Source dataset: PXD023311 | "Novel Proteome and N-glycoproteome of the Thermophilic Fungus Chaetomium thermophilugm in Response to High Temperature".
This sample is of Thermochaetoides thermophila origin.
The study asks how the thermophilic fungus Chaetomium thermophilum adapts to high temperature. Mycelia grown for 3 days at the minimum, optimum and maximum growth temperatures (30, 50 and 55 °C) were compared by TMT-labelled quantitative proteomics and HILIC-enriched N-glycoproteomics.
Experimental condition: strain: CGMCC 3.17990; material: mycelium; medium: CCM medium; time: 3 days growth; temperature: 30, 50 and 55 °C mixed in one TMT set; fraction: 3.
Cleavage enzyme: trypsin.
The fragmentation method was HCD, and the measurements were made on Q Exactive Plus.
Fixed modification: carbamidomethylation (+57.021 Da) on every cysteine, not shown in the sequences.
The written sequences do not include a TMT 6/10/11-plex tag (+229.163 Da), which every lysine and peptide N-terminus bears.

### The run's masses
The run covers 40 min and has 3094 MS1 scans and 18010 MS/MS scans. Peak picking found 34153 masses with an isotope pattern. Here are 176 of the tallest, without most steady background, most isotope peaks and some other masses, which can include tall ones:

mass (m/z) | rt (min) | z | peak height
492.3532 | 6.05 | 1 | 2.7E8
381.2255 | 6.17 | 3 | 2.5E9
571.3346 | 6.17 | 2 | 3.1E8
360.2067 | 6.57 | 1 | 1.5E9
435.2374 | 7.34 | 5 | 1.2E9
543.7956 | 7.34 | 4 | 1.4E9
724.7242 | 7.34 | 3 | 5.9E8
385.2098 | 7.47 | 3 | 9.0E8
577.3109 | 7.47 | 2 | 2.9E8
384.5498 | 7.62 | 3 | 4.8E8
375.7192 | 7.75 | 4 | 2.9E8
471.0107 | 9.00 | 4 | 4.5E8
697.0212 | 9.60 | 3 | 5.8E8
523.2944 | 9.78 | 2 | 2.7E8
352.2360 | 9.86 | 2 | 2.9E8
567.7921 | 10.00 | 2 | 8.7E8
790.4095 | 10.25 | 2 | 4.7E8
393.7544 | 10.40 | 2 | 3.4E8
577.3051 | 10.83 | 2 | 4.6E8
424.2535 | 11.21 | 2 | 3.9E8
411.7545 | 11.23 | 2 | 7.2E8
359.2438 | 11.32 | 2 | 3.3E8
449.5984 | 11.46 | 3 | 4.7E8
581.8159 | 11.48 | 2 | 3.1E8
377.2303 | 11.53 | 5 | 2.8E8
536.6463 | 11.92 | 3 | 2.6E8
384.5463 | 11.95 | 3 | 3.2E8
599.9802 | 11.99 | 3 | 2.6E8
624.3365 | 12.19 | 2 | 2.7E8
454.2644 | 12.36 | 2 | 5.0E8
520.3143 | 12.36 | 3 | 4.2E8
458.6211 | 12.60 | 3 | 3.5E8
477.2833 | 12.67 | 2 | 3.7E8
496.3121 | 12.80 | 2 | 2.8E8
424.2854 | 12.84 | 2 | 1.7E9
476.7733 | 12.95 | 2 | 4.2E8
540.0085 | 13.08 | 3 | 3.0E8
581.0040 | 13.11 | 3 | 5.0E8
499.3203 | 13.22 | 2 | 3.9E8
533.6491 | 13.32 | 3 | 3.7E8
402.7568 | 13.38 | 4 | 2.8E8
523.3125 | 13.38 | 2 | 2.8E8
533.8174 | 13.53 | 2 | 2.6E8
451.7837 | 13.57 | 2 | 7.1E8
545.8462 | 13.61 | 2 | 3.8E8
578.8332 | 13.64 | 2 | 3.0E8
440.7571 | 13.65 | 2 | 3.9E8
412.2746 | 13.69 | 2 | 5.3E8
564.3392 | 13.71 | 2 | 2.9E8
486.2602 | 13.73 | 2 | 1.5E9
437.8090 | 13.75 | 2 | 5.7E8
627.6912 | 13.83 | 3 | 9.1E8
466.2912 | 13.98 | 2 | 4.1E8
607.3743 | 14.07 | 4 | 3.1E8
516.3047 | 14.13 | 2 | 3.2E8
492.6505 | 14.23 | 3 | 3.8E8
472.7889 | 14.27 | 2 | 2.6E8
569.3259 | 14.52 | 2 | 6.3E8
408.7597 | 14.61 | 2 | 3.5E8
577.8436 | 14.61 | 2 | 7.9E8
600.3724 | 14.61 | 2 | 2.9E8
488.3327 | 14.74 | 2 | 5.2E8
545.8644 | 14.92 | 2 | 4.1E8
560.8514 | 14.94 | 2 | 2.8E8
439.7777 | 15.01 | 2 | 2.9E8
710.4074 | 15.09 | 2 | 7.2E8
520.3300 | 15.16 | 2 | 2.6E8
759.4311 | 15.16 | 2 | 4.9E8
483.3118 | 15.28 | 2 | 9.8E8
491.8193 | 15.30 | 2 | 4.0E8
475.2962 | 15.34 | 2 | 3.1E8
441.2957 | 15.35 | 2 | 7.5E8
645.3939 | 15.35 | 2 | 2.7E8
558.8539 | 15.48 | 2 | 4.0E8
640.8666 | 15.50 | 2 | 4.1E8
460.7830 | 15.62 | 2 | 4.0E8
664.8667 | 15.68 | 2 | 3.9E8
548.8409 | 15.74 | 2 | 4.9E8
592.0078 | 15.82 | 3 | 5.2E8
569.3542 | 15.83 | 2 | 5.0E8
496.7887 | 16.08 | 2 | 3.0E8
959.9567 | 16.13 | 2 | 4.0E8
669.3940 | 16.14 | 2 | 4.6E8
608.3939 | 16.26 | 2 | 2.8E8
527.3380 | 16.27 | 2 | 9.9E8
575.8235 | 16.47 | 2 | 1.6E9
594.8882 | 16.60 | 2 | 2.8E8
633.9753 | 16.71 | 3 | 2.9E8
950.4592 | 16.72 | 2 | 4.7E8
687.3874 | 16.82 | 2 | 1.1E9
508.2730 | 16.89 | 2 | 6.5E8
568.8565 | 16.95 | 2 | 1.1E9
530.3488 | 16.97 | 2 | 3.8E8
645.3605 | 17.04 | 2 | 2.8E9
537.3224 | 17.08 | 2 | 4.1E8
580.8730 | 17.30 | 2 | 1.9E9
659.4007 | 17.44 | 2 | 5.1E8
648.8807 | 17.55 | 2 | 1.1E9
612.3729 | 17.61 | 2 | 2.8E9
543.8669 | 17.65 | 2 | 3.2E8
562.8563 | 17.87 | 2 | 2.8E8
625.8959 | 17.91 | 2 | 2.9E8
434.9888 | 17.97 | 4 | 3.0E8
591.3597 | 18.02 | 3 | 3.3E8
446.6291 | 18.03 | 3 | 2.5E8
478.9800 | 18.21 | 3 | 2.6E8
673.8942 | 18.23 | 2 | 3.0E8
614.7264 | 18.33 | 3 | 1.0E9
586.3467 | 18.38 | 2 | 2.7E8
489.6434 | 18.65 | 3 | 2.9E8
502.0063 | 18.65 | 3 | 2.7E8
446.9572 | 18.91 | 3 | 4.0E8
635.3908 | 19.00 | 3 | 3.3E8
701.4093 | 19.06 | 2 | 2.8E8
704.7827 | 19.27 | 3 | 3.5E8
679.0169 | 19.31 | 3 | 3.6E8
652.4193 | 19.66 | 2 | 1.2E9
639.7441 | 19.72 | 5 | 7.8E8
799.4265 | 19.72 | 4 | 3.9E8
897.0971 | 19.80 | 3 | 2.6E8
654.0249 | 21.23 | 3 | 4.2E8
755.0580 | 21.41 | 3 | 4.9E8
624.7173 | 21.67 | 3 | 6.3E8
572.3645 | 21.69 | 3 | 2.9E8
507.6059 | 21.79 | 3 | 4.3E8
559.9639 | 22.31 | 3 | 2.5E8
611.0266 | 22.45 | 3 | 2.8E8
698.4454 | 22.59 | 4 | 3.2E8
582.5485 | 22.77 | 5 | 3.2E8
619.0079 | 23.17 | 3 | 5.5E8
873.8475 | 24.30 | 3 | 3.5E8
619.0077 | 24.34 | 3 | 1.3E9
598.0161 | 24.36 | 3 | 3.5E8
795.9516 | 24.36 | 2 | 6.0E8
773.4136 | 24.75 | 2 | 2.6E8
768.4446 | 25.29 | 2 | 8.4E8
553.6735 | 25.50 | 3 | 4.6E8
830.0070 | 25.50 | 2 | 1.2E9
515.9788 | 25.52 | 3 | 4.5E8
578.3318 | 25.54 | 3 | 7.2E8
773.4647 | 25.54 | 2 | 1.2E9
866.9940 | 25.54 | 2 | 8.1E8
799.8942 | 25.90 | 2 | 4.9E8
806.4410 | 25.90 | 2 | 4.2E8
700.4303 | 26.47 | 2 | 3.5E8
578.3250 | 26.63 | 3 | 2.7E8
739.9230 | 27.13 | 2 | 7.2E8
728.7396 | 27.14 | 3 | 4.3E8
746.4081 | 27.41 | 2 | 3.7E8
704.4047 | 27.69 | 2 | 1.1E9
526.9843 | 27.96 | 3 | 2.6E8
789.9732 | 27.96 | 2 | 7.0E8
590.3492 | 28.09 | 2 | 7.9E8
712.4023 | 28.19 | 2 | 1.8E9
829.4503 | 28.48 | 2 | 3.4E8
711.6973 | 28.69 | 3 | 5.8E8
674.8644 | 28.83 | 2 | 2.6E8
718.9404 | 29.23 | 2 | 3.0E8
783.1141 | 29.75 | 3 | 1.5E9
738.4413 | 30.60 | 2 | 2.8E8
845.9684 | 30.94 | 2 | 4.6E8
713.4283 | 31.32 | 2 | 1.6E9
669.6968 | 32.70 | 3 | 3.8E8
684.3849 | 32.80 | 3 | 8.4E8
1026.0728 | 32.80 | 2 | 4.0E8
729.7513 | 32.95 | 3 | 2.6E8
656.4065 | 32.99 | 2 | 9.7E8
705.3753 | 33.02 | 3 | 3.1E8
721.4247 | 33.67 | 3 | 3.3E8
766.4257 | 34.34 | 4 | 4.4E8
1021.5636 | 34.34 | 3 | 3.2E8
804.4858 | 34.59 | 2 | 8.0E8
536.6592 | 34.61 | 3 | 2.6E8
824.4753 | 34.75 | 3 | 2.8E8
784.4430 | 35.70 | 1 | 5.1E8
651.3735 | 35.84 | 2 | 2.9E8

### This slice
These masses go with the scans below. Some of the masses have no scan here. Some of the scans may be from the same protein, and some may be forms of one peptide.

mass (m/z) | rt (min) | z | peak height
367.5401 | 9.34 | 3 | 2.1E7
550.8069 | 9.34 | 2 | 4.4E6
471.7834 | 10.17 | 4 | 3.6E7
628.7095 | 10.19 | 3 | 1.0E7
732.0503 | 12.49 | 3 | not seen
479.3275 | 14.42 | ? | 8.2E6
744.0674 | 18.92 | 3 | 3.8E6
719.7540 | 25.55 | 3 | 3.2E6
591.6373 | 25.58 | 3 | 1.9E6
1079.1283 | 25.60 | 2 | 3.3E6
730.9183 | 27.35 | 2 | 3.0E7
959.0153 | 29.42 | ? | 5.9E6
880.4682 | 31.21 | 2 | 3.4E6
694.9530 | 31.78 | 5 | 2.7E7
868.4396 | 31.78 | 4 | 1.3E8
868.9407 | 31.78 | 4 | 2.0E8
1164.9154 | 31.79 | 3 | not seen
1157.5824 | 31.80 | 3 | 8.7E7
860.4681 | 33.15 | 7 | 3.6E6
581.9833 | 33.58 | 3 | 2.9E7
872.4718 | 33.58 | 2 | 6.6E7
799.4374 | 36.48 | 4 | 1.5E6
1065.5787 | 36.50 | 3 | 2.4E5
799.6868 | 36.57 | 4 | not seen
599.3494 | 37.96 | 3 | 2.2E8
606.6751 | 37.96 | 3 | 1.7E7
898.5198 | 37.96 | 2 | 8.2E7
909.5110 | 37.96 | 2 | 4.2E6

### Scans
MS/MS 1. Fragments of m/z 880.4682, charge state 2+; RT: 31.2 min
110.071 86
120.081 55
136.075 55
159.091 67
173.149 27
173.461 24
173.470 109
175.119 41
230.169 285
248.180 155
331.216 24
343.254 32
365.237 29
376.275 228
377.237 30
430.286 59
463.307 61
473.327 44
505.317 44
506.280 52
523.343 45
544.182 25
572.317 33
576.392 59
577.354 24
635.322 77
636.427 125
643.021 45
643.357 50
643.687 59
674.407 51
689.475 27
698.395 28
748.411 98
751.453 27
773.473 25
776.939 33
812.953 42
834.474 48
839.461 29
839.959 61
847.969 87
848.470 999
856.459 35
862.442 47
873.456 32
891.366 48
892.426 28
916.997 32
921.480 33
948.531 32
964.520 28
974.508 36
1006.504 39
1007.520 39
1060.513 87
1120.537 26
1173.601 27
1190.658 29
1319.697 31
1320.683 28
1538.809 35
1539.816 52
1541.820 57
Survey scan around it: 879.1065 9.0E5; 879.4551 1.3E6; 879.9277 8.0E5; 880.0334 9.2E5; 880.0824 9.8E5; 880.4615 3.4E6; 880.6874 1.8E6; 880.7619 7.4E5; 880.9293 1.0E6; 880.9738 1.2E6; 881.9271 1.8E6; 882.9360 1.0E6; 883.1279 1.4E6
Fragment annotation:
y1 +K: 376.28
y2 +F: 523.34
y3 +L: 636.43
y4 +D: 751.45
b1 +F: 377.24
b2 +E: 506.28
b3 +E: 635.32
b4 +L: 748.41
b5 +N: 862.44
y6-CH4SO: 948.53
y8-CH4SO: 1190.66
y9-CH4SO: 1319.70
b7-CH4SO: 1060.51
b8-CH4SO: 1173.60
parent-CH4SO++: 848.47
imm. F: 120.08
whole tag: 230.17
What it could be:
* FEELNM[Oxidation]DLFK (99%)
Source protein: Endoplasmic reticulum chaperone BiP (CTHT_0044200, G0S916, Chaetomium thermophilum)

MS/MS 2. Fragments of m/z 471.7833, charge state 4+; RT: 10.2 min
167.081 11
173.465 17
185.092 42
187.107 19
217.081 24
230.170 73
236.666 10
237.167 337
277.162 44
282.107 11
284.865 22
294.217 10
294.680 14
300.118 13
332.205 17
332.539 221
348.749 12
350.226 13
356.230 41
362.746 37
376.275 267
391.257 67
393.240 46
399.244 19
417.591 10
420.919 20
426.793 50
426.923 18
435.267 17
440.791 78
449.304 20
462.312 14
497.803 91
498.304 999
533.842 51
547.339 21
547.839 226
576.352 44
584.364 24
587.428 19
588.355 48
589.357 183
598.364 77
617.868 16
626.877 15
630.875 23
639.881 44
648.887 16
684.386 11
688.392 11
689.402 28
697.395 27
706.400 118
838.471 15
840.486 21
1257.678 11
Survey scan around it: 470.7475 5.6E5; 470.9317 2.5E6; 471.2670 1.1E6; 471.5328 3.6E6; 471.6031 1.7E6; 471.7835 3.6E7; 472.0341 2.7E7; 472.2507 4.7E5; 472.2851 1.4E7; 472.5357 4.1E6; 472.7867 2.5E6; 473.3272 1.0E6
Fragment annotation:
y1 +K: 376.28
y2++ +P: 237.17
y3 +D: 588.36
y3++: 294.68
y4 +T: 689.40
b1 +K: 587.43
b1++: 294.22
b2++ +H: 362.75
b3++ +G: 391.26
b4++ +V: 440.79
b5++ +D: 498.30
b5+++: 332.54
b6++ +V: 547.84
b7++ +T: 598.36
b7+++: 399.24
b8++ +T: 648.89
b9++ +D: 706.40
b7-H2O++: 589.36
b8-H2O++: 639.88
b9-H2O++: 697.40
int TD: 217.08
whole tag: 230.17
What it could be:
* KHGVDVTTDPK (99%)
Source protein: Endoplasmic reticulum chaperone BiP (CTHT_0044200, G0S916, Chaetomium thermophilum)

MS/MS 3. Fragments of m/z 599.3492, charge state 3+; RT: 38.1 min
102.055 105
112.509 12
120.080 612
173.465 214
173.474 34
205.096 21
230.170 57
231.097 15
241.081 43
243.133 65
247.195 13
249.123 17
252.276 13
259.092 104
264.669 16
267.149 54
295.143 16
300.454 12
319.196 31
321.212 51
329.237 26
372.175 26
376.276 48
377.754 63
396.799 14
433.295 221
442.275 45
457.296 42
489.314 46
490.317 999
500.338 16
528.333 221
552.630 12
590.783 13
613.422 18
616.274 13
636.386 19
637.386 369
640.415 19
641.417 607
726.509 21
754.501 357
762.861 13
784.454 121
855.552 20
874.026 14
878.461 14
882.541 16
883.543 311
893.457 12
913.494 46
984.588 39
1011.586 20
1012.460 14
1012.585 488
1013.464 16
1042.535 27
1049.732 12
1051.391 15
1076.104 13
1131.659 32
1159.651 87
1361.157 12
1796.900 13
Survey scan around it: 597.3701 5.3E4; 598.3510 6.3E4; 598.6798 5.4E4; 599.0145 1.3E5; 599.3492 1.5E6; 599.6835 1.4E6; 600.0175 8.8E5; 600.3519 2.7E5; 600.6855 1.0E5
Fragment annotation:
y1 +K: 376.28
y2 +G: 433.30
y3 +G: 490.32
y4 +F: 637.39
y4++: 319.20
y5 +F: 784.45
y6 +E: 913.49
y7 +E: 1042.54
b1 +V: 329.24
b2 +Q: 457.30
b3 +A: 528.33
b4 +L: 641.42
b5 +I: 754.50
b6 +E: 883.54
b7 +E: 1012.59
b8 +F: 1159.65
a3: 500.34
a4: 613.42
a5: 726.51
a6: 855.55
a7: 984.59
a8: 1131.66
int FG: 205.10
int EE-CO: 231.10
int EE-H2O: 241.08
int IE: 243.13
int EE: 259.09
int FF-CO: 267.15
int FF: 295.14
int IEE: 372.18
imm. E: 102.06
imm. F: 120.08
whole tag: 230.17
What it could be:
* VQALIEEFFGGK (99%)
Source protein: Endoplasmic reticulum chaperone BiP (CTHT_0044200, G0S916, Chaetomium thermophilum)

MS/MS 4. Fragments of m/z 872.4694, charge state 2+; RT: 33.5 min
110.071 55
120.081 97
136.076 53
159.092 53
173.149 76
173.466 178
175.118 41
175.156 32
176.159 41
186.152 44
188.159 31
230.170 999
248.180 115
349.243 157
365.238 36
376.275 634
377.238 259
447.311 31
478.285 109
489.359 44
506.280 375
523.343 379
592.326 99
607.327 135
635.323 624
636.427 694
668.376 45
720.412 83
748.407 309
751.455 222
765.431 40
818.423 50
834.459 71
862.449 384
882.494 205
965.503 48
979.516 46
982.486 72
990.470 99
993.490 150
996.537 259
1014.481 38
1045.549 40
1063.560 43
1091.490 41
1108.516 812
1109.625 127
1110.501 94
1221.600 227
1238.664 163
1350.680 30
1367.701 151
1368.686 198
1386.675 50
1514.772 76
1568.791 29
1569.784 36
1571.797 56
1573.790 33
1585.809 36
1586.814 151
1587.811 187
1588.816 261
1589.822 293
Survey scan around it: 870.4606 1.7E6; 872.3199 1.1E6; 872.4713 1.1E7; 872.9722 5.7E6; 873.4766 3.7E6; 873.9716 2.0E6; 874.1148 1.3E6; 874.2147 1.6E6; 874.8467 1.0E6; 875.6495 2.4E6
Against scan 1, this peptide measures about 16.00 Da lighter. Shared peaks include that scan's b2, b3, b4, b5, y1, y2, y3 and y4.
Fragment annotation:
y1 +K: 376.28
y2 +F: 523.34
y3 +L: 636.43
y4 +D: 751.46
y5 +M: 882.49
y6 +N: 996.54
y7 +L: 1109.63
y8 +E: 1238.66
y9 +E: 1367.70
b1 +F: 377.24
b2 +E: 506.28
b3 +E: 635.32
b4 +L: 748.41
b5 +N: 862.45
b6 +M: 993.49
b7 +D: 1108.52
b8 +L: 1221.60
y6-NH3: 979.52
b7-NH3: 1091.49
a1: 349.24
a2: 478.29
a3: 607.33
a4: 720.41
a5: 834.46
imm. F: 120.08
whole tag: 230.17
What it could be:
* FEELNMDLFK (99%)
Source protein: Endoplasmic reticulum chaperone BiP (CTHT_0044200, G0S916, Chaetomium thermophilum)

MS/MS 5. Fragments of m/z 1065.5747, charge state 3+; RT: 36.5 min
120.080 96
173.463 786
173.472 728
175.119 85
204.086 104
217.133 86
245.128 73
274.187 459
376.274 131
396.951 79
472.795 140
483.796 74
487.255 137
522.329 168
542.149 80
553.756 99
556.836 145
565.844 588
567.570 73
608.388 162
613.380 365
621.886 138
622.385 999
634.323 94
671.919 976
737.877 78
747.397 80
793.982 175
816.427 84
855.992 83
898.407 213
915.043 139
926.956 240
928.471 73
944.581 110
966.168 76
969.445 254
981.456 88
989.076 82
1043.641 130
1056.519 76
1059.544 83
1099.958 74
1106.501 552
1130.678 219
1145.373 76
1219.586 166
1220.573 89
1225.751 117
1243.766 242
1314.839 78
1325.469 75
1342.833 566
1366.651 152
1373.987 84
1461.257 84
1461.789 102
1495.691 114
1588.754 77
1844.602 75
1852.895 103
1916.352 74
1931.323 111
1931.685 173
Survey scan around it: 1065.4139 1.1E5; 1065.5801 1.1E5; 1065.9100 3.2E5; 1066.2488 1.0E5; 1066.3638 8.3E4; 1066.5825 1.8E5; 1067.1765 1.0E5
Fragment annotation:
y1 +R: 175.12
y2 +V: 274.19
y7: 898.41
y8 +A: 969.45
y9 +H: 1106.50
y9++: 553.76
y10 +I: 1219.59
y11 +F: 1366.65
y12 +E: 1495.69
y15 +PFL: 1852.90
y15++: 926.96
b4: 944.58
b4++: 472.80
b5 +V: 1043.64
b5++: 522.33
b6 +S: 1130.68
b6++: 565.84
b7 +L: 1243.77
b7++: 622.39
b8 +V: 1342.83
b8++: 671.92
b10++ +PF: 793.98
b12++ +LE: 915.04
b6-H2O++: 556.84
b7-H2O: 1225.75
b7-H2O++: 613.38
a8: 1314.84
int PF-CO: 217.13
int PF: 245.13
int PFLE: 487.26
int PFLEF: 634.32
imm. F: 120.08
What it could be:
* DKELVSLVPFLEFIHAMQYSDVR (90%)
Source protein: Mitochondrial import inner membrane translocase subunit TIM50 (CTHT_0074700, G0SI68, Chaetomium thermophilum)

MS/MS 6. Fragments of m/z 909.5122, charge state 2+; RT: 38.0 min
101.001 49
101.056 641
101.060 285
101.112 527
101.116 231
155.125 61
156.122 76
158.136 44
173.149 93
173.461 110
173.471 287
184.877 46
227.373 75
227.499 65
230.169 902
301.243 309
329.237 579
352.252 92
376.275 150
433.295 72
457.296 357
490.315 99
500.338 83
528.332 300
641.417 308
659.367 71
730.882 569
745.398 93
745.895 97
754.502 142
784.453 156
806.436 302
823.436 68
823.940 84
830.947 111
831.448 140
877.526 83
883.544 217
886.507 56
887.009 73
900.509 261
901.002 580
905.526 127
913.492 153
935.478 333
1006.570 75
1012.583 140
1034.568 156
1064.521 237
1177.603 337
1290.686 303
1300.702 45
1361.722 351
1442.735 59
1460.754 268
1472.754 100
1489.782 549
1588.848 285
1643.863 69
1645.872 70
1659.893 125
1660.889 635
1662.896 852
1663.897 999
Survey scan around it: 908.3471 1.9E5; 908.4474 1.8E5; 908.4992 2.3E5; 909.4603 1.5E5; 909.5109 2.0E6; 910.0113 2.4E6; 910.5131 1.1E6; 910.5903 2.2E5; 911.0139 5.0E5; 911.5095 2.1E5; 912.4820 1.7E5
Against scan 3, the neutral mass is about 21.98 Da heavier. Recurring here: scan 3's b3, b4, b5, b6, y1, y2, y3 and y5. Moved by the same mass: scan 3's b7 to 1034.57, y6 to 935.48, y7 to 1064.52.
Fragment annotation:
y1 +K: 376.28
y2 +G: 433.30
y3 +G: 490.32
y5 +FF: 784.45
y6 +E[Cation:Na]: 935.48
y7 +E: 1064.52
y8 +I: 1177.60
y9 +L: 1290.69
y10 +A: 1361.72
y11 +Q: 1489.78
y11++: 745.40
b1 +V: 329.24
b2 +Q: 457.30
b3 +A: 528.33
b4 +L: 641.42
b5 +I: 754.50
b6 +E: 883.54
b7 +E[Cation:Na]: 1034.57
b11: 1442.74
y11-NH3: 1472.75
a1: 301.24
a3: 500.34
a7: 1006.57
parent-H2O++: 900.51
parent-NH3++: 901.00
whole tag: 230.17
y11++ M+1: 745.90
What it could be:
* VQALIEEFFGGK + a sodium ion in place of a proton (+21.982 Da) (site open) (90%)
Source protein: Endoplasmic reticulum chaperone BiP (CTHT_0044200, G0S916, Chaetomium thermophilum)

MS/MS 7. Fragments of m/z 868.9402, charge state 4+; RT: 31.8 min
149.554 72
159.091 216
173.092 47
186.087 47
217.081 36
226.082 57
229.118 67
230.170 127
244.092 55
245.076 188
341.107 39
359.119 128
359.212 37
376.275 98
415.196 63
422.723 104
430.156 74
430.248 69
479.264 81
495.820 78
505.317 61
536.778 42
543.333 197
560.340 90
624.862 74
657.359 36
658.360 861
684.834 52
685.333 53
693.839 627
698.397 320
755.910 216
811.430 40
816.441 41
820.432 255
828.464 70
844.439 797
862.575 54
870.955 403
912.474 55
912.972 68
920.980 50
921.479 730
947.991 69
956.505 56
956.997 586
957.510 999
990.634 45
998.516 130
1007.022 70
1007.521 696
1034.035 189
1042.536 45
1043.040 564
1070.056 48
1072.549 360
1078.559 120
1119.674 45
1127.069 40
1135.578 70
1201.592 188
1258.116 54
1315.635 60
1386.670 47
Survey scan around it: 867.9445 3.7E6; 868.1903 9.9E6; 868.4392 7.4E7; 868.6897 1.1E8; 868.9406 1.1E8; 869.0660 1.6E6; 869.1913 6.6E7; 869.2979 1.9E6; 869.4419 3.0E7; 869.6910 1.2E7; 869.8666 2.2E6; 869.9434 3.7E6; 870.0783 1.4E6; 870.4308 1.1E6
Fragment annotation:
y1 +K: 376.28
y2 +E: 505.32
y3 +K: 862.58
y4 +Q: 990.63
y4++: 495.82
y5 +E: 1119.67
y5++: 560.34
y6++ +E: 624.86
y7++ +F: 698.40
y8++ +D: 755.91
y9++ +E: 820.43
y10++ +T: 870.96
y11++ +T: 921.48
y12++ +A: 957.00
y13++ +T: 1007.52
y14++ +A: 1043.04
y15++ +A: 1078.56
y16++ +N: 1135.58
b1 +E: 359.21
b2 +A: 430.25
b3 +L: 543.33
b4 +D: 658.36
b5 +W: 844.44
b7 +LD: 1072.55
b8 +E: 1201.59
b9 +N: 1315.64
b10 +A: 1386.67
y9-H2O++: 811.43
y11-H2O++: 912.47
y11-NH3++: 912.97
y12-H2O++: 947.99
y13-H2O++: 998.52
y14-H2O++: 1034.04
y16-NH3++: 1127.07
a5: 816.44
int AT: 173.09
int NA: 186.09
int DE-CO: 217.08
int EN-H2O: 226.08
int LD: 229.12
int EN: 244.09
int DE: 245.08
int DEN-H2O: 341.11
int DEN: 359.12
int LDW: 415.20
int DENA: 430.16
imm. W: 159.09
whole tag: 230.17
What it could be:
* EALDWLDENAATATTEDFEEQKEK as its M+2 isotope (99%)
Source protein: Endoplasmic reticulum chaperone BiP (CTHT_0044200, G0S916, Chaetomium thermophilum)

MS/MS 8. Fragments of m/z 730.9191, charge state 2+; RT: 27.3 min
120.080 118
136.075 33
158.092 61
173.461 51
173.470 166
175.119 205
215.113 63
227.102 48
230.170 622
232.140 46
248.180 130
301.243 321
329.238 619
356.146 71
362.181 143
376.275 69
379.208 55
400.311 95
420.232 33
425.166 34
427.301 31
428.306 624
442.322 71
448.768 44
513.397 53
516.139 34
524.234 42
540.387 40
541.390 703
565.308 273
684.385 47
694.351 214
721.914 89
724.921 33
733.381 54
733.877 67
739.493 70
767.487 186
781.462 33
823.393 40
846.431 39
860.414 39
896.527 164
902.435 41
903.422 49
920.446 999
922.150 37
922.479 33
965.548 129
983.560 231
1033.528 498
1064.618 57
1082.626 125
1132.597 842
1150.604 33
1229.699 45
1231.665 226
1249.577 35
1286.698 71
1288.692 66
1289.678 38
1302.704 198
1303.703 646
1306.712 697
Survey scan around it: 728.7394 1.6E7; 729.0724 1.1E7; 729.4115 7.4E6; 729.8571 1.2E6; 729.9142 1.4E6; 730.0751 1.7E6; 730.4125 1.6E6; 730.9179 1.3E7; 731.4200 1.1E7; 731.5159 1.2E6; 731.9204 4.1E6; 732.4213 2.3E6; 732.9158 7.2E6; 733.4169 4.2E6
Fragment annotation:
y1 +R: 175.12
y2 +G: 232.14
y3 +F: 379.21
y5 +SV: 565.31
y6 +E: 694.35
y7 +E: 823.39
y8 +P: 920.45
y9 +L: 1033.53
y10 +V: 1132.60
b1 +V: 329.24
b2 +V: 428.31
b3 +L: 541.39
b5 +PE: 767.49
b6 +E: 896.53
b7 +S: 983.56
b8 +V: 1082.63
b9 +F: 1229.70
y1-NH3: 158.09
y2-NH3: 215.11
y3-NH3: 362.18
y8-H2O: 902.44
y8-NH3: 903.42
b7-H2O: 965.55
b8-H2O: 1064.62
a1: 301.24
a2: 400.31
a3: 513.40
a5: 739.49
parent-H2O++: 721.91
int PE: 227.10
int PEE: 356.15
imm. F: 120.08
whole tag: 230.17
What it could be:
* VVLPEESVFGR (99%)
Source protein: Lysine decarboxylase-like protein (CTHT_0028220, G0S7I1, Chaetomium thermophilum)

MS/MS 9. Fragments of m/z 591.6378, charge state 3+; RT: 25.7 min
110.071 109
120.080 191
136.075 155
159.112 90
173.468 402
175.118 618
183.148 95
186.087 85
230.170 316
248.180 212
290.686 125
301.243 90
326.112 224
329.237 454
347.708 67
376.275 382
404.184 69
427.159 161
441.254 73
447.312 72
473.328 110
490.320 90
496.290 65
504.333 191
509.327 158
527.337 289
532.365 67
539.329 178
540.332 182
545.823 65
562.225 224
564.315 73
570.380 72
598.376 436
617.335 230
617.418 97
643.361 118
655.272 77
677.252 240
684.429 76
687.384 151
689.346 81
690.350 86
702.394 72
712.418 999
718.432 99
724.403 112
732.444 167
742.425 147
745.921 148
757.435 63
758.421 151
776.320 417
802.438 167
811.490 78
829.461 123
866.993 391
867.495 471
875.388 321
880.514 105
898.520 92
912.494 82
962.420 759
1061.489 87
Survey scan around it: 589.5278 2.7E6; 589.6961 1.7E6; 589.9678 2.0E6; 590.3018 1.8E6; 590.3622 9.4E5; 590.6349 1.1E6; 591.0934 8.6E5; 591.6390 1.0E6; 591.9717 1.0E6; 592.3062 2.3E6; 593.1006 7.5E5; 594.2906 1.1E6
Fragment annotation: none made
What it could be: no peptide assigned

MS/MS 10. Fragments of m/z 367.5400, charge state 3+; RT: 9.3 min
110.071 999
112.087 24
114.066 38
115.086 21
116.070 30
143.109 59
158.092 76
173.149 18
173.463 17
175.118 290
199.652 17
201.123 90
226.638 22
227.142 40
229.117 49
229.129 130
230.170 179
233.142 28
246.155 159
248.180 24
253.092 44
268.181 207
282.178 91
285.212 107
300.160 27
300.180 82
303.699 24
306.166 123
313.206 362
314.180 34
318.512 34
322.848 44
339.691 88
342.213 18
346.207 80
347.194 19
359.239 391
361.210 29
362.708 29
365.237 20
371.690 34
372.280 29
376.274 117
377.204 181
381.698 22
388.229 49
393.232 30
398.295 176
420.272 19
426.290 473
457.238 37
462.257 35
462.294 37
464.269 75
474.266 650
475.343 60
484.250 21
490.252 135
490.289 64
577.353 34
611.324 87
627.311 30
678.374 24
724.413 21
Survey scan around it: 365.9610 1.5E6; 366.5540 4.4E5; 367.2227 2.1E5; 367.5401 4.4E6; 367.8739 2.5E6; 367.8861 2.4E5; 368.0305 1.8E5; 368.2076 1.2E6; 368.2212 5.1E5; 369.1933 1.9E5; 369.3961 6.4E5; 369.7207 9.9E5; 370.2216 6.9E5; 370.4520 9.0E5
Fragment annotation:
y1 +R: 175.12
y2 +A: 246.16
y3 +I: 359.24
y4 +D: 474.27
y5 +H: 611.32
y5++: 306.17
y6 +L: 724.41
y6++: 362.71
b1 +M[Oxidation]: 377.20
b2 +L: 490.29
b3++ +H: 314.18
b4++ +D: 371.69
y1-NH3: 158.09
y2-NH3: 229.13
y3-NH3: 342.21
y4-NH3: 457.24
b2-CH4SO: 426.29
b4-CH4SO: 678.37
a2: 462.29
parent-CH4SO+++: 346.21
int DI-CO: 201.12
int DI: 229.12
int HD: 253.09
imm. H: 110.07
imm. R-NH3: 112.09
whole tag: 230.17
What it could be:
* M[Oxidation]LHDIAR (99%)
Source protein: Mitochondrial import inner membrane translocase subunit TIM50 (CTHT_0074700, G0SI68, Chaetomium thermophilum)

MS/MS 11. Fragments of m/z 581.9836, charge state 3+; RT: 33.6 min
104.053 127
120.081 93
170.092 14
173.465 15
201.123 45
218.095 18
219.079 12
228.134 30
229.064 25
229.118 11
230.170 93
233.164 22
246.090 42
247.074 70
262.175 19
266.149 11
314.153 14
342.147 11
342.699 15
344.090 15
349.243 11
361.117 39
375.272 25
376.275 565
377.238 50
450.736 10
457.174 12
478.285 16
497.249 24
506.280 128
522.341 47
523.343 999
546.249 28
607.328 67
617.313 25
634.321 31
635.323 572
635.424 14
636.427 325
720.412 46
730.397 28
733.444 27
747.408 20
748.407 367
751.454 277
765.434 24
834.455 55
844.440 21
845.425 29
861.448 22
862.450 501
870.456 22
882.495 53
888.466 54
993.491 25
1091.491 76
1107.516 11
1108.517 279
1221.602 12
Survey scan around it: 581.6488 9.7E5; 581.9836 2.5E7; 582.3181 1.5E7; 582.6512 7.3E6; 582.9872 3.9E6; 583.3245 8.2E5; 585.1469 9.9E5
The same neutral mass as scan 4, in a different charge state and at about the same time. The peaks in common include that scan's b6, b7, b8, y1, y2, y3, y4 and y5.
Fragment annotation:
y1 +K: 376.28
y2 +F: 523.34
y2++: 262.18
y3 +L: 636.43
y4 +D: 751.45
y5 +M: 882.50
b1 +F: 377.24
b2 +E: 506.28
b3 +E: 635.32
b4 +L: 748.41
b5 +N: 862.45
b6 +M: 993.49
b7 +D: 1108.52
b8 +L: 1221.60
y4-H2O: 733.44
b3-H2O: 617.31
b4-H2O: 730.40
b5-H2O: 844.44
b5-NH3: 845.43
b7-NH3: 1091.49
a1: 349.24
a2: 478.29
a3: 607.33
a4: 720.41
a5: 834.46
int DL-CO: 201.12
int NM-CO: 218.10
int MD-CO: 219.08
int LN: 228.13
int DL: 229.12
int NM: 246.09
int MD: 247.07
int NMD: 361.12
imm. M: 104.05
imm. F: 120.08
whole tag: 230.17
What it could be:
* FEELNMDLFK (99%)
Source protein: Endoplasmic reticulum chaperone BiP (CTHT_0044200, G0S916, Chaetomium thermophilum)

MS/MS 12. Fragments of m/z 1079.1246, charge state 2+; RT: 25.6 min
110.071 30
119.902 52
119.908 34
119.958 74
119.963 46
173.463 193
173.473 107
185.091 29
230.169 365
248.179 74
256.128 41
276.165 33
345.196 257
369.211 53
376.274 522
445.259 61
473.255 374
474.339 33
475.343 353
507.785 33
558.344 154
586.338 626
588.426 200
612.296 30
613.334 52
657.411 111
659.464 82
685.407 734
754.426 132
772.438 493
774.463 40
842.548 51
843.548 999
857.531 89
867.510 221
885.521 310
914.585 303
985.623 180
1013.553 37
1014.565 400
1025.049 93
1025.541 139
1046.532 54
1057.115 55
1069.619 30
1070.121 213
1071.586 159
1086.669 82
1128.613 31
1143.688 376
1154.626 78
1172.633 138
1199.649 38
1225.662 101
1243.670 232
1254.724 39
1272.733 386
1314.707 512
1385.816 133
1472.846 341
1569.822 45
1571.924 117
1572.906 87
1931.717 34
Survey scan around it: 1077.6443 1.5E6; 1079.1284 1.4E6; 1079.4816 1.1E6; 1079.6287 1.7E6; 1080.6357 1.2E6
Fragment annotation:
y1 +K: 376.27
y2 +V: 475.34
y3 +I: 588.43
y4 +A: 659.46
y6 +PS: 843.55
y7 +A: 914.59
y8 +A: 985.62
y9 +T: 1086.67
y10 +G: 1143.69
y11 +E: 1272.73
y12 +I: 1385.82
y13 +S: 1472.85
y14 +V: 1571.92
b1 +D: 345.20
b2 +Q: 473.26
b3 +L: 586.34
b4 +V: 685.41
b5 +S: 772.44
b6 +I: 885.52
b7 +E: 1014.57
b8 +G: 1071.59
b9 +T: 1172.63
b10 +A: 1243.67
b11 +A: 1314.71
b14 +PSA: 1569.82
y11-H2O: 1254.72
b5-H2O: 754.43
b6-H2O: 867.51
b9-H2O: 1154.63
b10-H2O: 1225.66
a2: 445.26
a3: 558.34
a4: 657.41
a6: 857.53
parent-H2O++: 1070.12
int PS: 185.09
int APS: 256.13
int PSAI: 369.21
whole tag: 230.17
What it could be:
* DQLVSIEGTAAPSAIVK (99%)
Source protein: Superoxide dismutase 1 copper chaperone (CTHT_0071390, G0SFM6, Chaetomium thermophilum)

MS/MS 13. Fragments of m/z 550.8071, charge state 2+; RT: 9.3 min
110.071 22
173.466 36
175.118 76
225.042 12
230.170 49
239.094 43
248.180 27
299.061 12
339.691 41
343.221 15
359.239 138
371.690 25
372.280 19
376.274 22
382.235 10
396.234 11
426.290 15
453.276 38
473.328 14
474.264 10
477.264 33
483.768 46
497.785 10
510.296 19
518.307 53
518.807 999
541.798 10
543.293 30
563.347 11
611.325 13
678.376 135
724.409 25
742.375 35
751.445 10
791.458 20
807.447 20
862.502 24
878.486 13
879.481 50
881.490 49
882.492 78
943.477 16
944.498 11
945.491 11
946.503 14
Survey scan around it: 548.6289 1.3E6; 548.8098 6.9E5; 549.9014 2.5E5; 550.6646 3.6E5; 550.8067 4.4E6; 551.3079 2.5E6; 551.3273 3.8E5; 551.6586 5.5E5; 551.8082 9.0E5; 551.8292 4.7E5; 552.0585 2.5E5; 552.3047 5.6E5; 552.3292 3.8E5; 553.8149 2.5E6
Same neutral mass as scan 10, in a different charge state and at about the same time. Recurring here: scan 10's b4++, y1, y3, y4, y5 and y6.
Fragment annotation:
y1 +R: 175.12
y3 +IA: 359.24
y4 +D: 474.26
y5 +H: 611.33
y6 +L: 724.41
b4: 742.38
b4++: 371.69
b2-CH4SO: 426.29
b3-CH4SO: 563.35
b4-CH4SO: 678.38
b5-CH4SO: 791.46
b6-CH4SO: 862.50
parent-CH4SO++: 518.81
parent-H2O++: 541.80
imm. H: 110.07
whole tag: 230.17
What it could be:
* M[Oxidation]LHDIAR (90%)
Source protein: Mitochondrial import inner membrane translocase subunit TIM50 (CTHT_0074700, G0SI68, Chaetomium thermophilum)

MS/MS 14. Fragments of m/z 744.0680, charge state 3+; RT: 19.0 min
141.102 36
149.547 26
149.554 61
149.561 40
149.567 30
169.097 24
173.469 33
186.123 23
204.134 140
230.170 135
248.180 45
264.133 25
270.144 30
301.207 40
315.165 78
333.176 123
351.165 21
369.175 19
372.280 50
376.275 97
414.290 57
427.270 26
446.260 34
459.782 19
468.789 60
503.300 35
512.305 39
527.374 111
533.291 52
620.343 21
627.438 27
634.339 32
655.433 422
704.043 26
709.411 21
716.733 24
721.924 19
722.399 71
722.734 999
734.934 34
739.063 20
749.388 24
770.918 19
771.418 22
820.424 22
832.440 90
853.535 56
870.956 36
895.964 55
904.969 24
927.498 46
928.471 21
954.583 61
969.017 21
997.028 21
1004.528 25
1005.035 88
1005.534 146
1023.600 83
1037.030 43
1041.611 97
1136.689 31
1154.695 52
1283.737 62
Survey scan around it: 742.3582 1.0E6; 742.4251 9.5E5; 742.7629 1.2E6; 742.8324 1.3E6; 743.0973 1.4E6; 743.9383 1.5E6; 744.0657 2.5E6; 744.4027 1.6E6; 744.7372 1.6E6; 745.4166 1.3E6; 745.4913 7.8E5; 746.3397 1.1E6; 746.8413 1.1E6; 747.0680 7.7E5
Fragment annotation:
y1 +K: 376.28
y3 +ED: 620.34
y4 +E: 749.39
y5 +A: 820.42
y9++: 770.92
y11++ +AE: 870.96
y12++ +I: 927.50
parent-CH4SO+++: 722.73
whole tag: 230.17
y9++ M+1: 771.42
What it could be:
* M[Oxidation]IAEAEKYAEEDK (90%)
Source protein: Endoplasmic reticulum chaperone BiP (CTHT_0044200, G0S916, Chaetomium thermophilum)

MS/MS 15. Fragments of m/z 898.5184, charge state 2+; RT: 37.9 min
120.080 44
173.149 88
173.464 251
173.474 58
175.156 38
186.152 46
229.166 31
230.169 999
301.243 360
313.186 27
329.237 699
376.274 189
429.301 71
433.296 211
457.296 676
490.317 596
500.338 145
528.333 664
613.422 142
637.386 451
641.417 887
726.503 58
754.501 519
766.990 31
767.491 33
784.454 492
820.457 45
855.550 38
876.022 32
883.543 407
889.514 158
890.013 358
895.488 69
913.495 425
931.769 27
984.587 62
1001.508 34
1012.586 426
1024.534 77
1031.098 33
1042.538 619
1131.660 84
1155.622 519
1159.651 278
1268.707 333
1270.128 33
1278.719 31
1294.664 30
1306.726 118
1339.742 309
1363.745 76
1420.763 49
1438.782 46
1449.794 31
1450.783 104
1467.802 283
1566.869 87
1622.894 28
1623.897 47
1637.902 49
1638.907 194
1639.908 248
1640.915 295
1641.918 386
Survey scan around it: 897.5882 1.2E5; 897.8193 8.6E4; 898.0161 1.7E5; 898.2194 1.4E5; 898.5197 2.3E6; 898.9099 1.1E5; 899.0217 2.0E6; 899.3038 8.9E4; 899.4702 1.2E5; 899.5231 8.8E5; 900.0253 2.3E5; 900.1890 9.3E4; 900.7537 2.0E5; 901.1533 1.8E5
Same neutral mass as scan 3, at another charge and at about the same time. The peaks in common include scan 3's b8, y1, y2, y3, y4, y5, y6 and y7.
Fragment annotation:
y1 +K: 376.27
y2 +G: 433.30
y3 +G: 490.32
y4 +F: 637.39
y5 +F: 784.45
y6 +E: 913.50
y7 +E: 1042.54
y8 +I: 1155.62
y9 +L: 1268.71
y10 +A: 1339.74
y11 +Q: 1467.80
b1 +V: 329.24
b2 +Q: 457.30
b3 +A: 528.33
b4 +L: 641.42
b5 +I: 754.50
b6 +E: 883.54
b7 +E: 1012.59
b8 +F: 1159.65
b9 +F: 1306.73
b10 +G: 1363.75
b11 +G: 1420.76
y6-H2O: 895.49
y7-H2O: 1024.53
y11-H2O: 1449.79
y11-NH3: 1450.78
a1: 301.24
a2: 429.30
a3: 500.34
a4: 613.42
a5: 726.50
a6: 855.55
a7: 984.59
a8: 1131.66
a9: 1278.72
parent-H2O++: 889.51
parent-NH3++: 890.01
int QAL: 313.19
imm. F: 120.08
whole tag: 230.17
What it could be:
* VQALIEEFFGGK (99%)
Source protein: Endoplasmic reticulum chaperone BiP (CTHT_0044200, G0S916, Chaetomium thermophilum)

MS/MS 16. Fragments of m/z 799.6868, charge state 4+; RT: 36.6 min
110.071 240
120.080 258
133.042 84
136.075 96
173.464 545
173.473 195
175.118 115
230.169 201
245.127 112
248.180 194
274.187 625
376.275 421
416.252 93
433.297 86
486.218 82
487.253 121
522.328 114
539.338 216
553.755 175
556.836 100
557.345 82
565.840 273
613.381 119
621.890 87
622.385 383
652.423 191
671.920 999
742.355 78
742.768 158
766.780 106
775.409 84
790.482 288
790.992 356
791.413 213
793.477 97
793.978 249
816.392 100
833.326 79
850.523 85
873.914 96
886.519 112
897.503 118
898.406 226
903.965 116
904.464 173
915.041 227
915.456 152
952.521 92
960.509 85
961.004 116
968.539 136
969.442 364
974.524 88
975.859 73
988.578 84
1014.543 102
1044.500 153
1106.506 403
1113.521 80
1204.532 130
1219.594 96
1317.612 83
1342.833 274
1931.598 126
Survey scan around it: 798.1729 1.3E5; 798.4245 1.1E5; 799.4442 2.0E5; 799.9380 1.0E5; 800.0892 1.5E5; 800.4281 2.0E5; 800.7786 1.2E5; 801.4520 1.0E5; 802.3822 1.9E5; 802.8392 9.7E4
Fragment annotation:
y1 +R: 175.12
y2 +V: 274.19
y7: 898.41
y8 +A: 969.44
y9 +H: 1106.51
y9++: 553.76
y10 +I: 1219.59
b3++ +DKE: 416.25
b5++ +LV: 522.33
b6++ +S: 565.84
b7++ +L: 622.39
b8 +V: 1342.83
b8++: 671.92
b10++ +PF: 793.98
b11++ +L: 850.52
b12++ +E: 915.04
b13++ +F: 988.58
b15+++ +IH: 742.77
b21+++: 974.52
b6-H2O++: 556.84
b7-H2O++: 613.38
int PF: 245.13
int PFLE: 487.25
imm. H: 110.07
imm. F: 120.08
imm. Y: 136.08
whole tag: 230.17
What it could be:
* DKELVSLVPFLEFIHAMQYSDVR as its M+1 isotope (99%)
Source protein: Mitochondrial import inner membrane translocase subunit TIM50 (CTHT_0074700, G0SI68, Chaetomium thermophilum)

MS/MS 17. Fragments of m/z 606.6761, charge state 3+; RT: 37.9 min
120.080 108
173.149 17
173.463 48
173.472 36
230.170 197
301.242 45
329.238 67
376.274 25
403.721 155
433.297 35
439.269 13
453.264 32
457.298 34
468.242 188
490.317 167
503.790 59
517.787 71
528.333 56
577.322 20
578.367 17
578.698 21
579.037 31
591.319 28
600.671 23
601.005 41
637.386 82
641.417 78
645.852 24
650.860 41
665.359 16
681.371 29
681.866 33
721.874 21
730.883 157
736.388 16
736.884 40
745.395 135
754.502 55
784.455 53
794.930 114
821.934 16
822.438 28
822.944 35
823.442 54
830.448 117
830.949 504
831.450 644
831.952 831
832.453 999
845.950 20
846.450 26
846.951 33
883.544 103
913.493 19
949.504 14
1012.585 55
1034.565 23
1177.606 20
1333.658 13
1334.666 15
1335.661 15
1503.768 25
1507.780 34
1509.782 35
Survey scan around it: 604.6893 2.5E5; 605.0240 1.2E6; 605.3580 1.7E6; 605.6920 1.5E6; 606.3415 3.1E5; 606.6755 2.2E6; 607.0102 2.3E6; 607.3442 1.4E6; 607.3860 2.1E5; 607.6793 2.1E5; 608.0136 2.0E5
The same neutral mass as scan 6, in a different charge state and at about the same time. Shared peaks include that scan's b6, b7, y1, y2, y3, y5, y8 and y11++.
Fragment annotation:
y1 +K: 376.27
y2 +G: 433.30
y3 +G: 490.32
y4 +F: 637.39
y5 +F: 784.46
y6++ +E[Cation:Na]: 468.24
y8 +IE: 1177.61
y9++ +L: 645.85
y10++ +A: 681.37
y11++ +Q: 745.40
b1 +V: 329.24
b2 +Q: 457.30
b3 +A: 528.33
b4 +L: 641.42
b5 +I: 754.50
b6 +E: 883.54
b7 +E[Cation:Na]: 1034.57
y11-H2O++: 736.39
y11-NH3++: 736.88
a1: 301.24
parent-H2O+++: 600.67
parent-NH3+++: 601.01
imm. F: 120.08
whole tag: 230.17
y10++ M+1: 681.87
What it could be:
* VQALIEEFFGGK with a sodium ion in place of a proton (+21.982 Da) (unlocalised) (90%)
Source protein: Endoplasmic reticulum chaperone BiP (CTHT_0044200, G0S916, Chaetomium thermophilum)

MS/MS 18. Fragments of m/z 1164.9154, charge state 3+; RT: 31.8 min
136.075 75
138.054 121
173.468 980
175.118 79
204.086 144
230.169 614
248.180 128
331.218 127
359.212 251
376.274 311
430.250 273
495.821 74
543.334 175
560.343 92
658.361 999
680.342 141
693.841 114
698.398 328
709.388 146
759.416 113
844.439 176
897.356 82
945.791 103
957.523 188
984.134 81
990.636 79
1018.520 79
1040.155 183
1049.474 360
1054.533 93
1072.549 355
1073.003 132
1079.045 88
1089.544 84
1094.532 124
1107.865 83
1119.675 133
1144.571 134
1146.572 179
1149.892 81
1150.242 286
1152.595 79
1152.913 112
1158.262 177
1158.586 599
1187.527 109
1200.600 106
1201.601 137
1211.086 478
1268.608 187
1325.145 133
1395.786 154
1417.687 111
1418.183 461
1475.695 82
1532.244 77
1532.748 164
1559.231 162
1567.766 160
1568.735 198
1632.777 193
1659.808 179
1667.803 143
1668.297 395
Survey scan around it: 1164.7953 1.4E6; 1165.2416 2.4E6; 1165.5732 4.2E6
Fragment annotation:
y1 +K: 376.27
y4 +QKE: 990.64
y4++: 495.82
y5 +E: 1119.68
y5++: 560.34
y7 +FE: 1395.79
y7++: 698.40
y13++: 1018.52
y15++ +AA: 1089.54
y16++ +N: 1146.57
y17++ +E: 1211.09
y18++ +D: 1268.61
y19++ +L: 1325.15
y20++ +W: 1418.18
y21++ +D: 1475.70
y21+++: 984.13
y22++ +L: 1532.24
y23++ +A: 1567.77
b1 +E: 359.21
b2 +A: 430.25
b3 +L: 543.33
b4 +D: 658.36
b5 +W: 844.44
b6 +L: 957.52
b7 +D: 1072.55
b8 +E: 1201.60
b23++: 1559.23
b7-H2O: 1054.53
a1: 331.22
whole tag: 230.17
y22++ M+1: 1532.75
What it could be:
* EALDWLDENAATATTEDFEEQKEK and a sodium ion in place of a proton (+21.982 Da), position not fixed by the fragments (90%)
Source protein: Endoplasmic reticulum chaperone BiP (CTHT_0044200, G0S916, Chaetomium thermophilum)

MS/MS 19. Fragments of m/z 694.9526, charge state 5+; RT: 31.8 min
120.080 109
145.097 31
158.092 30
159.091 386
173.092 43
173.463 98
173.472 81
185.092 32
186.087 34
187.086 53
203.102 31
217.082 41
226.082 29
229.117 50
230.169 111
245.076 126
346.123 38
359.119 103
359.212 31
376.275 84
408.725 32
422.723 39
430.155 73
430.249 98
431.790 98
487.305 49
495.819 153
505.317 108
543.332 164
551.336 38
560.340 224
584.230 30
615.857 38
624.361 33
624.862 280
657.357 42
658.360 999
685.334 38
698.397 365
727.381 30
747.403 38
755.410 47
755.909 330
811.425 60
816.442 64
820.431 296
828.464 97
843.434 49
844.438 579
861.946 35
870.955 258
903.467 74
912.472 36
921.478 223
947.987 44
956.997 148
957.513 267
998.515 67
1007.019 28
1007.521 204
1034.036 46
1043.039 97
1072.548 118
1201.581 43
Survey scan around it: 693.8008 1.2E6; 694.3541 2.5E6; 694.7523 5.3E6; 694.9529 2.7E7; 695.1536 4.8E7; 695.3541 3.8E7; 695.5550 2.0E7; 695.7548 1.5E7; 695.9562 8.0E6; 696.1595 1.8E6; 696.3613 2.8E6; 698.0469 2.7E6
Relative to scan 18, this peptide measures about 22.00 Da lighter. The peaks in common include that scan's b5, b6, b7, b8, y1, y4++, y5++ and y7++. Shifted by that mass, divided by the ion's charge: that scan's y13++ to 1007.52.
Fragment annotation:
y1 +K: 376.28
y2 +E: 505.32
y3++ +K: 431.79
y4++ +Q: 495.82
y5++ +E: 560.34
y6++ +E: 624.86
y7++ +F: 698.40
y8++ +D: 755.91
y9++ +E: 820.43
y10++ +T: 870.96
y11++ +T: 921.48
y12++ +A: 957.00
y13++ +T: 1007.52
y14++ +A: 1043.04
b1 +E: 359.21
b2 +A: 430.25
b3 +L: 543.33
b4 +D: 658.36
b5 +W: 844.44
b6 +L: 957.51
b7 +D: 1072.55
b8 +E: 1201.58
y2-H2O: 487.31
y5-H2O++: 551.34
y6-H2O++: 615.86
y8-NH3++: 747.40
y9-H2O++: 811.43
y10-H2O++: 861.95
y11-H2O++: 912.47
y12-H2O++: 947.99
y13-H2O++: 998.52
y14-H2O++: 1034.04
a5: 816.44
int AT-CO: 145.10
int NA-CO: 158.09
int AT: 173.09
int TT-H2O: 185.09
int NA: 186.09
int TT: 203.10
int DE-CO: 217.08
int LD: 229.12
int DE: 245.08
int TED: 346.12
int DEN: 359.12
int DENA: 430.16
imm. F: 120.08
imm. W: 159.09
whole tag: 230.17
What it could be:
* EALDWLDENAATATTEDFEEQKEK (99%)
Source protein: Endoplasmic reticulum chaperone BiP (CTHT_0044200, G0S916, Chaetomium thermophilum)

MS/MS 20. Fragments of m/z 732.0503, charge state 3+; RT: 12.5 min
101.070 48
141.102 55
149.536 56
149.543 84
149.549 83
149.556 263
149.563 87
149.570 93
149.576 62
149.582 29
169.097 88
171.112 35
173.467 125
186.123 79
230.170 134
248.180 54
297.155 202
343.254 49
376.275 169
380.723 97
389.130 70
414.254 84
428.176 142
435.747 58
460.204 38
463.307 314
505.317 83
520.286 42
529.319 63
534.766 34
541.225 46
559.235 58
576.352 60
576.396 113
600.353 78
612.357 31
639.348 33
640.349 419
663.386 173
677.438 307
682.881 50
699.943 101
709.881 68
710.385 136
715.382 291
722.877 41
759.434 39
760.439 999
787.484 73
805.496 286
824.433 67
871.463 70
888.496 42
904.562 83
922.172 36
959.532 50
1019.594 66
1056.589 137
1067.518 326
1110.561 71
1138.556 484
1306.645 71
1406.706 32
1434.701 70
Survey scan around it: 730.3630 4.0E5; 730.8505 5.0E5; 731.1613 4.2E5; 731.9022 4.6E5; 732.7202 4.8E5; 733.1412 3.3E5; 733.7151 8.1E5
Fragment annotation:
y1 +K: 376.28
y2 +E: 505.32
y3 +A: 576.35
y4 +S: 663.39
y5 +P: 760.44
y5++: 380.72
y6 +Q: 888.50
y7 +A: 959.53
y8 +P: 1056.59
b2 +PS: 414.25
b4 +PE: 640.35
b6 +PS: 824.43
b8 +QD: 1067.52
b9 +A: 1138.56
b11 +PA: 1306.65
b12 +Q: 1434.70
y6-NH3: 871.46
y6-H2O++: 435.75
y8-NH3++: 520.29
a4: 612.36
a9: 1110.56
a12: 1406.71
int AP-CO: 141.10
int AP: 169.10
int PAQ: 297.16
int PSQD: 428.18
imm. Q: 101.07
whole tag: 230.17
What it could be:
* PSPEPSQDAPAQPSAEK (99%)
Source protein: Mitochondrial import inner membrane translocase subunit TIM50 (CTHT_0074700, G0SI68, Chaetomium thermophilum)

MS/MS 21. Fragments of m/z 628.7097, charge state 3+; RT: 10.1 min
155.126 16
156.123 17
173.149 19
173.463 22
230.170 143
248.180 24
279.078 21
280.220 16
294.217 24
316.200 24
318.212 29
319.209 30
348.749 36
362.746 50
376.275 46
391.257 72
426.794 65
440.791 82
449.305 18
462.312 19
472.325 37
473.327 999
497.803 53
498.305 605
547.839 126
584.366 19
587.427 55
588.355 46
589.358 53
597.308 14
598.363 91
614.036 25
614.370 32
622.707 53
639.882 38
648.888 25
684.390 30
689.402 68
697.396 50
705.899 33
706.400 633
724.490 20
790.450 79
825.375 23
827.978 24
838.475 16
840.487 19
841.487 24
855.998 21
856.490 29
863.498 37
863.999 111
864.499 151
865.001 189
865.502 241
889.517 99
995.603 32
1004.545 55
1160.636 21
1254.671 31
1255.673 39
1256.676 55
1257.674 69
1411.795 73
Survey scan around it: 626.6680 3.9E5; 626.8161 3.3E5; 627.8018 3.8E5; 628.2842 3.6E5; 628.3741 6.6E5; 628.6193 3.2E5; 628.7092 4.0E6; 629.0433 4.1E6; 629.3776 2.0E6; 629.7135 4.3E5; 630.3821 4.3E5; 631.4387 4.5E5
The same neutral mass as scan 2, in a different charge state and at about the same time. Recurring here: scan 2's b5++, b6++, b7++, b8++, b9++, y1, y3 and y4.
Fragment annotation:
y1 +K: 376.28
y2 +P: 473.33
y3 +D: 588.36
y4 +T: 689.40
y5 +T: 790.45
y6 +V: 889.52
y7 +D: 1004.55
y9 +GV: 1160.64
b1 +K: 587.43
b1++: 294.22
b2 +H: 724.49
b2++: 362.75
b3++ +G: 391.26
b4++ +V: 440.79
b5 +D: 995.60
b5++: 498.31
b6++ +V: 547.84
b7++ +T: 598.36
b8++ +T: 648.89
b9 +D: 1411.80
b9++: 706.40
b7-H2O++: 589.36
b8-H2O++: 639.88
b9-H2O++: 697.40
parent-H2O+++: 622.71
whole tag: 230.17
What it could be:
* KHGVDVTTDPK (99%)
Source protein: Endoplasmic reticulum chaperone BiP (CTHT_0044200, G0S916, Chaetomium thermophilum)

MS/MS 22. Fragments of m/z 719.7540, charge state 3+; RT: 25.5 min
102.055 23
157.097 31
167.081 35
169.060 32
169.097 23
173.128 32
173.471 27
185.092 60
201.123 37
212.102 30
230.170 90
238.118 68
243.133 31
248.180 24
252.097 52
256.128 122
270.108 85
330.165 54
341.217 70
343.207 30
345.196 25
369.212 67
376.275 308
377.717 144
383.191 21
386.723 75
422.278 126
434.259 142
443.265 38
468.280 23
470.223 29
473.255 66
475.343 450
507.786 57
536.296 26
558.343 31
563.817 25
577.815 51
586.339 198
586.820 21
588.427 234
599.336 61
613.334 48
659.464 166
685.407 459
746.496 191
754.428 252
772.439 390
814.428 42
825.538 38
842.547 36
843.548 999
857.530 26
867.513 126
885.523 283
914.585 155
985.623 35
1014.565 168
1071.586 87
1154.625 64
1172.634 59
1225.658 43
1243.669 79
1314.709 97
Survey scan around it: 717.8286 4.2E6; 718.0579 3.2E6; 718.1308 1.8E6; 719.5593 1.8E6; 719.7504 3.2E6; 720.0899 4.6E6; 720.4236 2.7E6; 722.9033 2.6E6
The same neutral mass as scan 12, at another charge and at about the same time. Recurring here: scan 12's b11, y1, y2, y3, y4, y6, y7 and y8.
Fragment annotation:
y1 +K: 376.28
y2 +V: 475.34
y3 +I: 588.43
y4 +A: 659.46
y5 +S: 746.50
y6 +P: 843.55
y6++: 422.28
y7 +A: 914.59
y8 +A: 985.62
b1 +D: 345.20
b2 +Q: 473.26
b3 +L: 586.34
b4 +V: 685.41
b5 +S: 772.44
b6 +I: 885.52
b7 +E: 1014.57
b8 +G: 1071.59
b9 +T: 1172.63
b10 +A: 1243.67
b11 +A: 1314.71
y6-H2O: 825.54
b5-H2O: 754.43
b6-H2O: 867.51
b9-H2O: 1154.63
b10-H2O: 1225.66
a3: 558.34
a6: 857.53
int PS-CO: 157.10
int PS-H2O: 167.08
int AP: 169.10
int SI-CO: 173.13
int PS: 185.09
int SI: 201.12
int APS-H2O: 238.12
int IE: 243.13
int APS: 256.13
int SIE: 330.17
int QLV: 341.22
int PSAI: 369.21
int PSAIV: 468.28
imm. E: 102.06
whole tag: 230.17
What it could be:
* DQLVSIEGTAAPSAIVK (99%)
Source protein: Superoxide dismutase 1 copper chaperone (CTHT_0071390, G0SFM6, Chaetomium thermophilum)

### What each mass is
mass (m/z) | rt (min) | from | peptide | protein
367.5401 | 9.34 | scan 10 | M[Oxidation]LHDIAR | Mitochondrial import inner membrane translocase subunit TIM50 (G0SI68)
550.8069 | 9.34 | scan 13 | M[Oxidation]LHDIAR | Mitochondrial import inner membrane translocase subunit TIM50 (G0SI68)
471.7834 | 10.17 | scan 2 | KHGVDVTTDPK | Endoplasmic reticulum chaperone BiP (G0S916)
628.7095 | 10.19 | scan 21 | KHGVDVTTDPK | Endoplasmic reticulum chaperone BiP (G0S916)
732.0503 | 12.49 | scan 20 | PSPEPSQDAPAQPSAEK | Mitochondrial import inner membrane translocase subunit TIM50 (G0SI68)
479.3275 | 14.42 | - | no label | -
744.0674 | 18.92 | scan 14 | M[Oxidation]IAEAEKYAEEDK | Endoplasmic reticulum chaperone BiP (G0S916)
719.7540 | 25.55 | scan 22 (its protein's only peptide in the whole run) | DQLVSIEGTAAPSAIVK | Superoxide dismutase 1 copper chaperone (G0SFM6) (rests on one peptide)
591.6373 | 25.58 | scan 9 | no label | -
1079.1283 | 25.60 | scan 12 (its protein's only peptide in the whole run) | DQLVSIEGTAAPSAIVK | Superoxide dismutase 1 copper chaperone (G0SFM6) (rests on one peptide)
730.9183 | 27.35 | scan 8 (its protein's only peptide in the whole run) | VVLPEESVFGR | Lysine decarboxylase-like protein (G0S7I1) (rests on one peptide)
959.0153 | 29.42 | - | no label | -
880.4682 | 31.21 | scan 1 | FEELNM[Oxidation]DLFK | Endoplasmic reticulum chaperone BiP (G0S916)
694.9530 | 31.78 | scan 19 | EALDWLDENAATATTEDFEEQKEK | Endoplasmic reticulum chaperone BiP (G0S916)
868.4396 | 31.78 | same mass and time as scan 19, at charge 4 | EALDWLDENAATATTEDFEEQKEK | Endoplasmic reticulum chaperone BiP (G0S916)
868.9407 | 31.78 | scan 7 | EALDWLDENAATATTEDFEEQKEK as its M+2 isotope | Endoplasmic reticulum chaperone BiP (G0S916)
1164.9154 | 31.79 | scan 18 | EALDWLDENAATATTEDFEEQKEK with a sodium ion in place of a proton (+21.982 Da) (unlocalised) | Endoplasmic reticulum chaperone BiP (G0S916)
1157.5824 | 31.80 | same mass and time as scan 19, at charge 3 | EALDWLDENAATATTEDFEEQKEK | Endoplasmic reticulum chaperone BiP (G0S916)
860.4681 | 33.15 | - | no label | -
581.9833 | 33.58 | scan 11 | FEELNMDLFK | Endoplasmic reticulum chaperone BiP (G0S916)
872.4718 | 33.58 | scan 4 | FEELNMDLFK | Endoplasmic reticulum chaperone BiP (G0S916)
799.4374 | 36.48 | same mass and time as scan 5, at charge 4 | DKELVSLVPFLEFIHAMQYSDVR | Mitochondrial import inner membrane translocase subunit TIM50 (G0SI68)
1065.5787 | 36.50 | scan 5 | DKELVSLVPFLEFIHAMQYSDVR | Mitochondrial import inner membrane translocase subunit TIM50 (G0SI68)
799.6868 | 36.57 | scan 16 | DKELVSLVPFLEFIHAMQYSDVR as its M+1 isotope | Mitochondrial import inner membrane translocase subunit TIM50 (G0SI68)
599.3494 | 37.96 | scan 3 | VQALIEEFFGGK | Endoplasmic reticulum chaperone BiP (G0S916)
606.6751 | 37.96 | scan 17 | VQALIEEFFGGK, carrying a sodium ion in place of a proton (+21.982 Da) at an undetermined site | Endoplasmic reticulum chaperone BiP (G0S916)
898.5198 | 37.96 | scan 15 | VQALIEEFFGGK | Endoplasmic reticulum chaperone BiP (G0S916)
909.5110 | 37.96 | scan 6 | VQALIEEFFGGK + a sodium ion in place of a proton (+21.982 Da) (site open) | Endoplasmic reticulum chaperone BiP (G0S916)

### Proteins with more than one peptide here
- Scans 1, 2, 3, 4, 6, 7, 11, 14, 15, 17, 18, 19 and 21: 5 peptides of Endoplasmic reticulum chaperone BiP (CTHT_0044200, G0S916, Chaetomium thermophilum). These scans cover residues 283-293, 337-346, 381-392, 551-563 and 610-633 of its 664 residues.
- Scans 5, 10, 13, 16 and 20: 3 peptides of Mitochondrial import inner membrane translocase subunit TIM50 (CTHT_0074700, G0SI68, Chaetomium thermophilum). These scans cover residues 64-80, 359-381 and 455-461 of its 525 residues.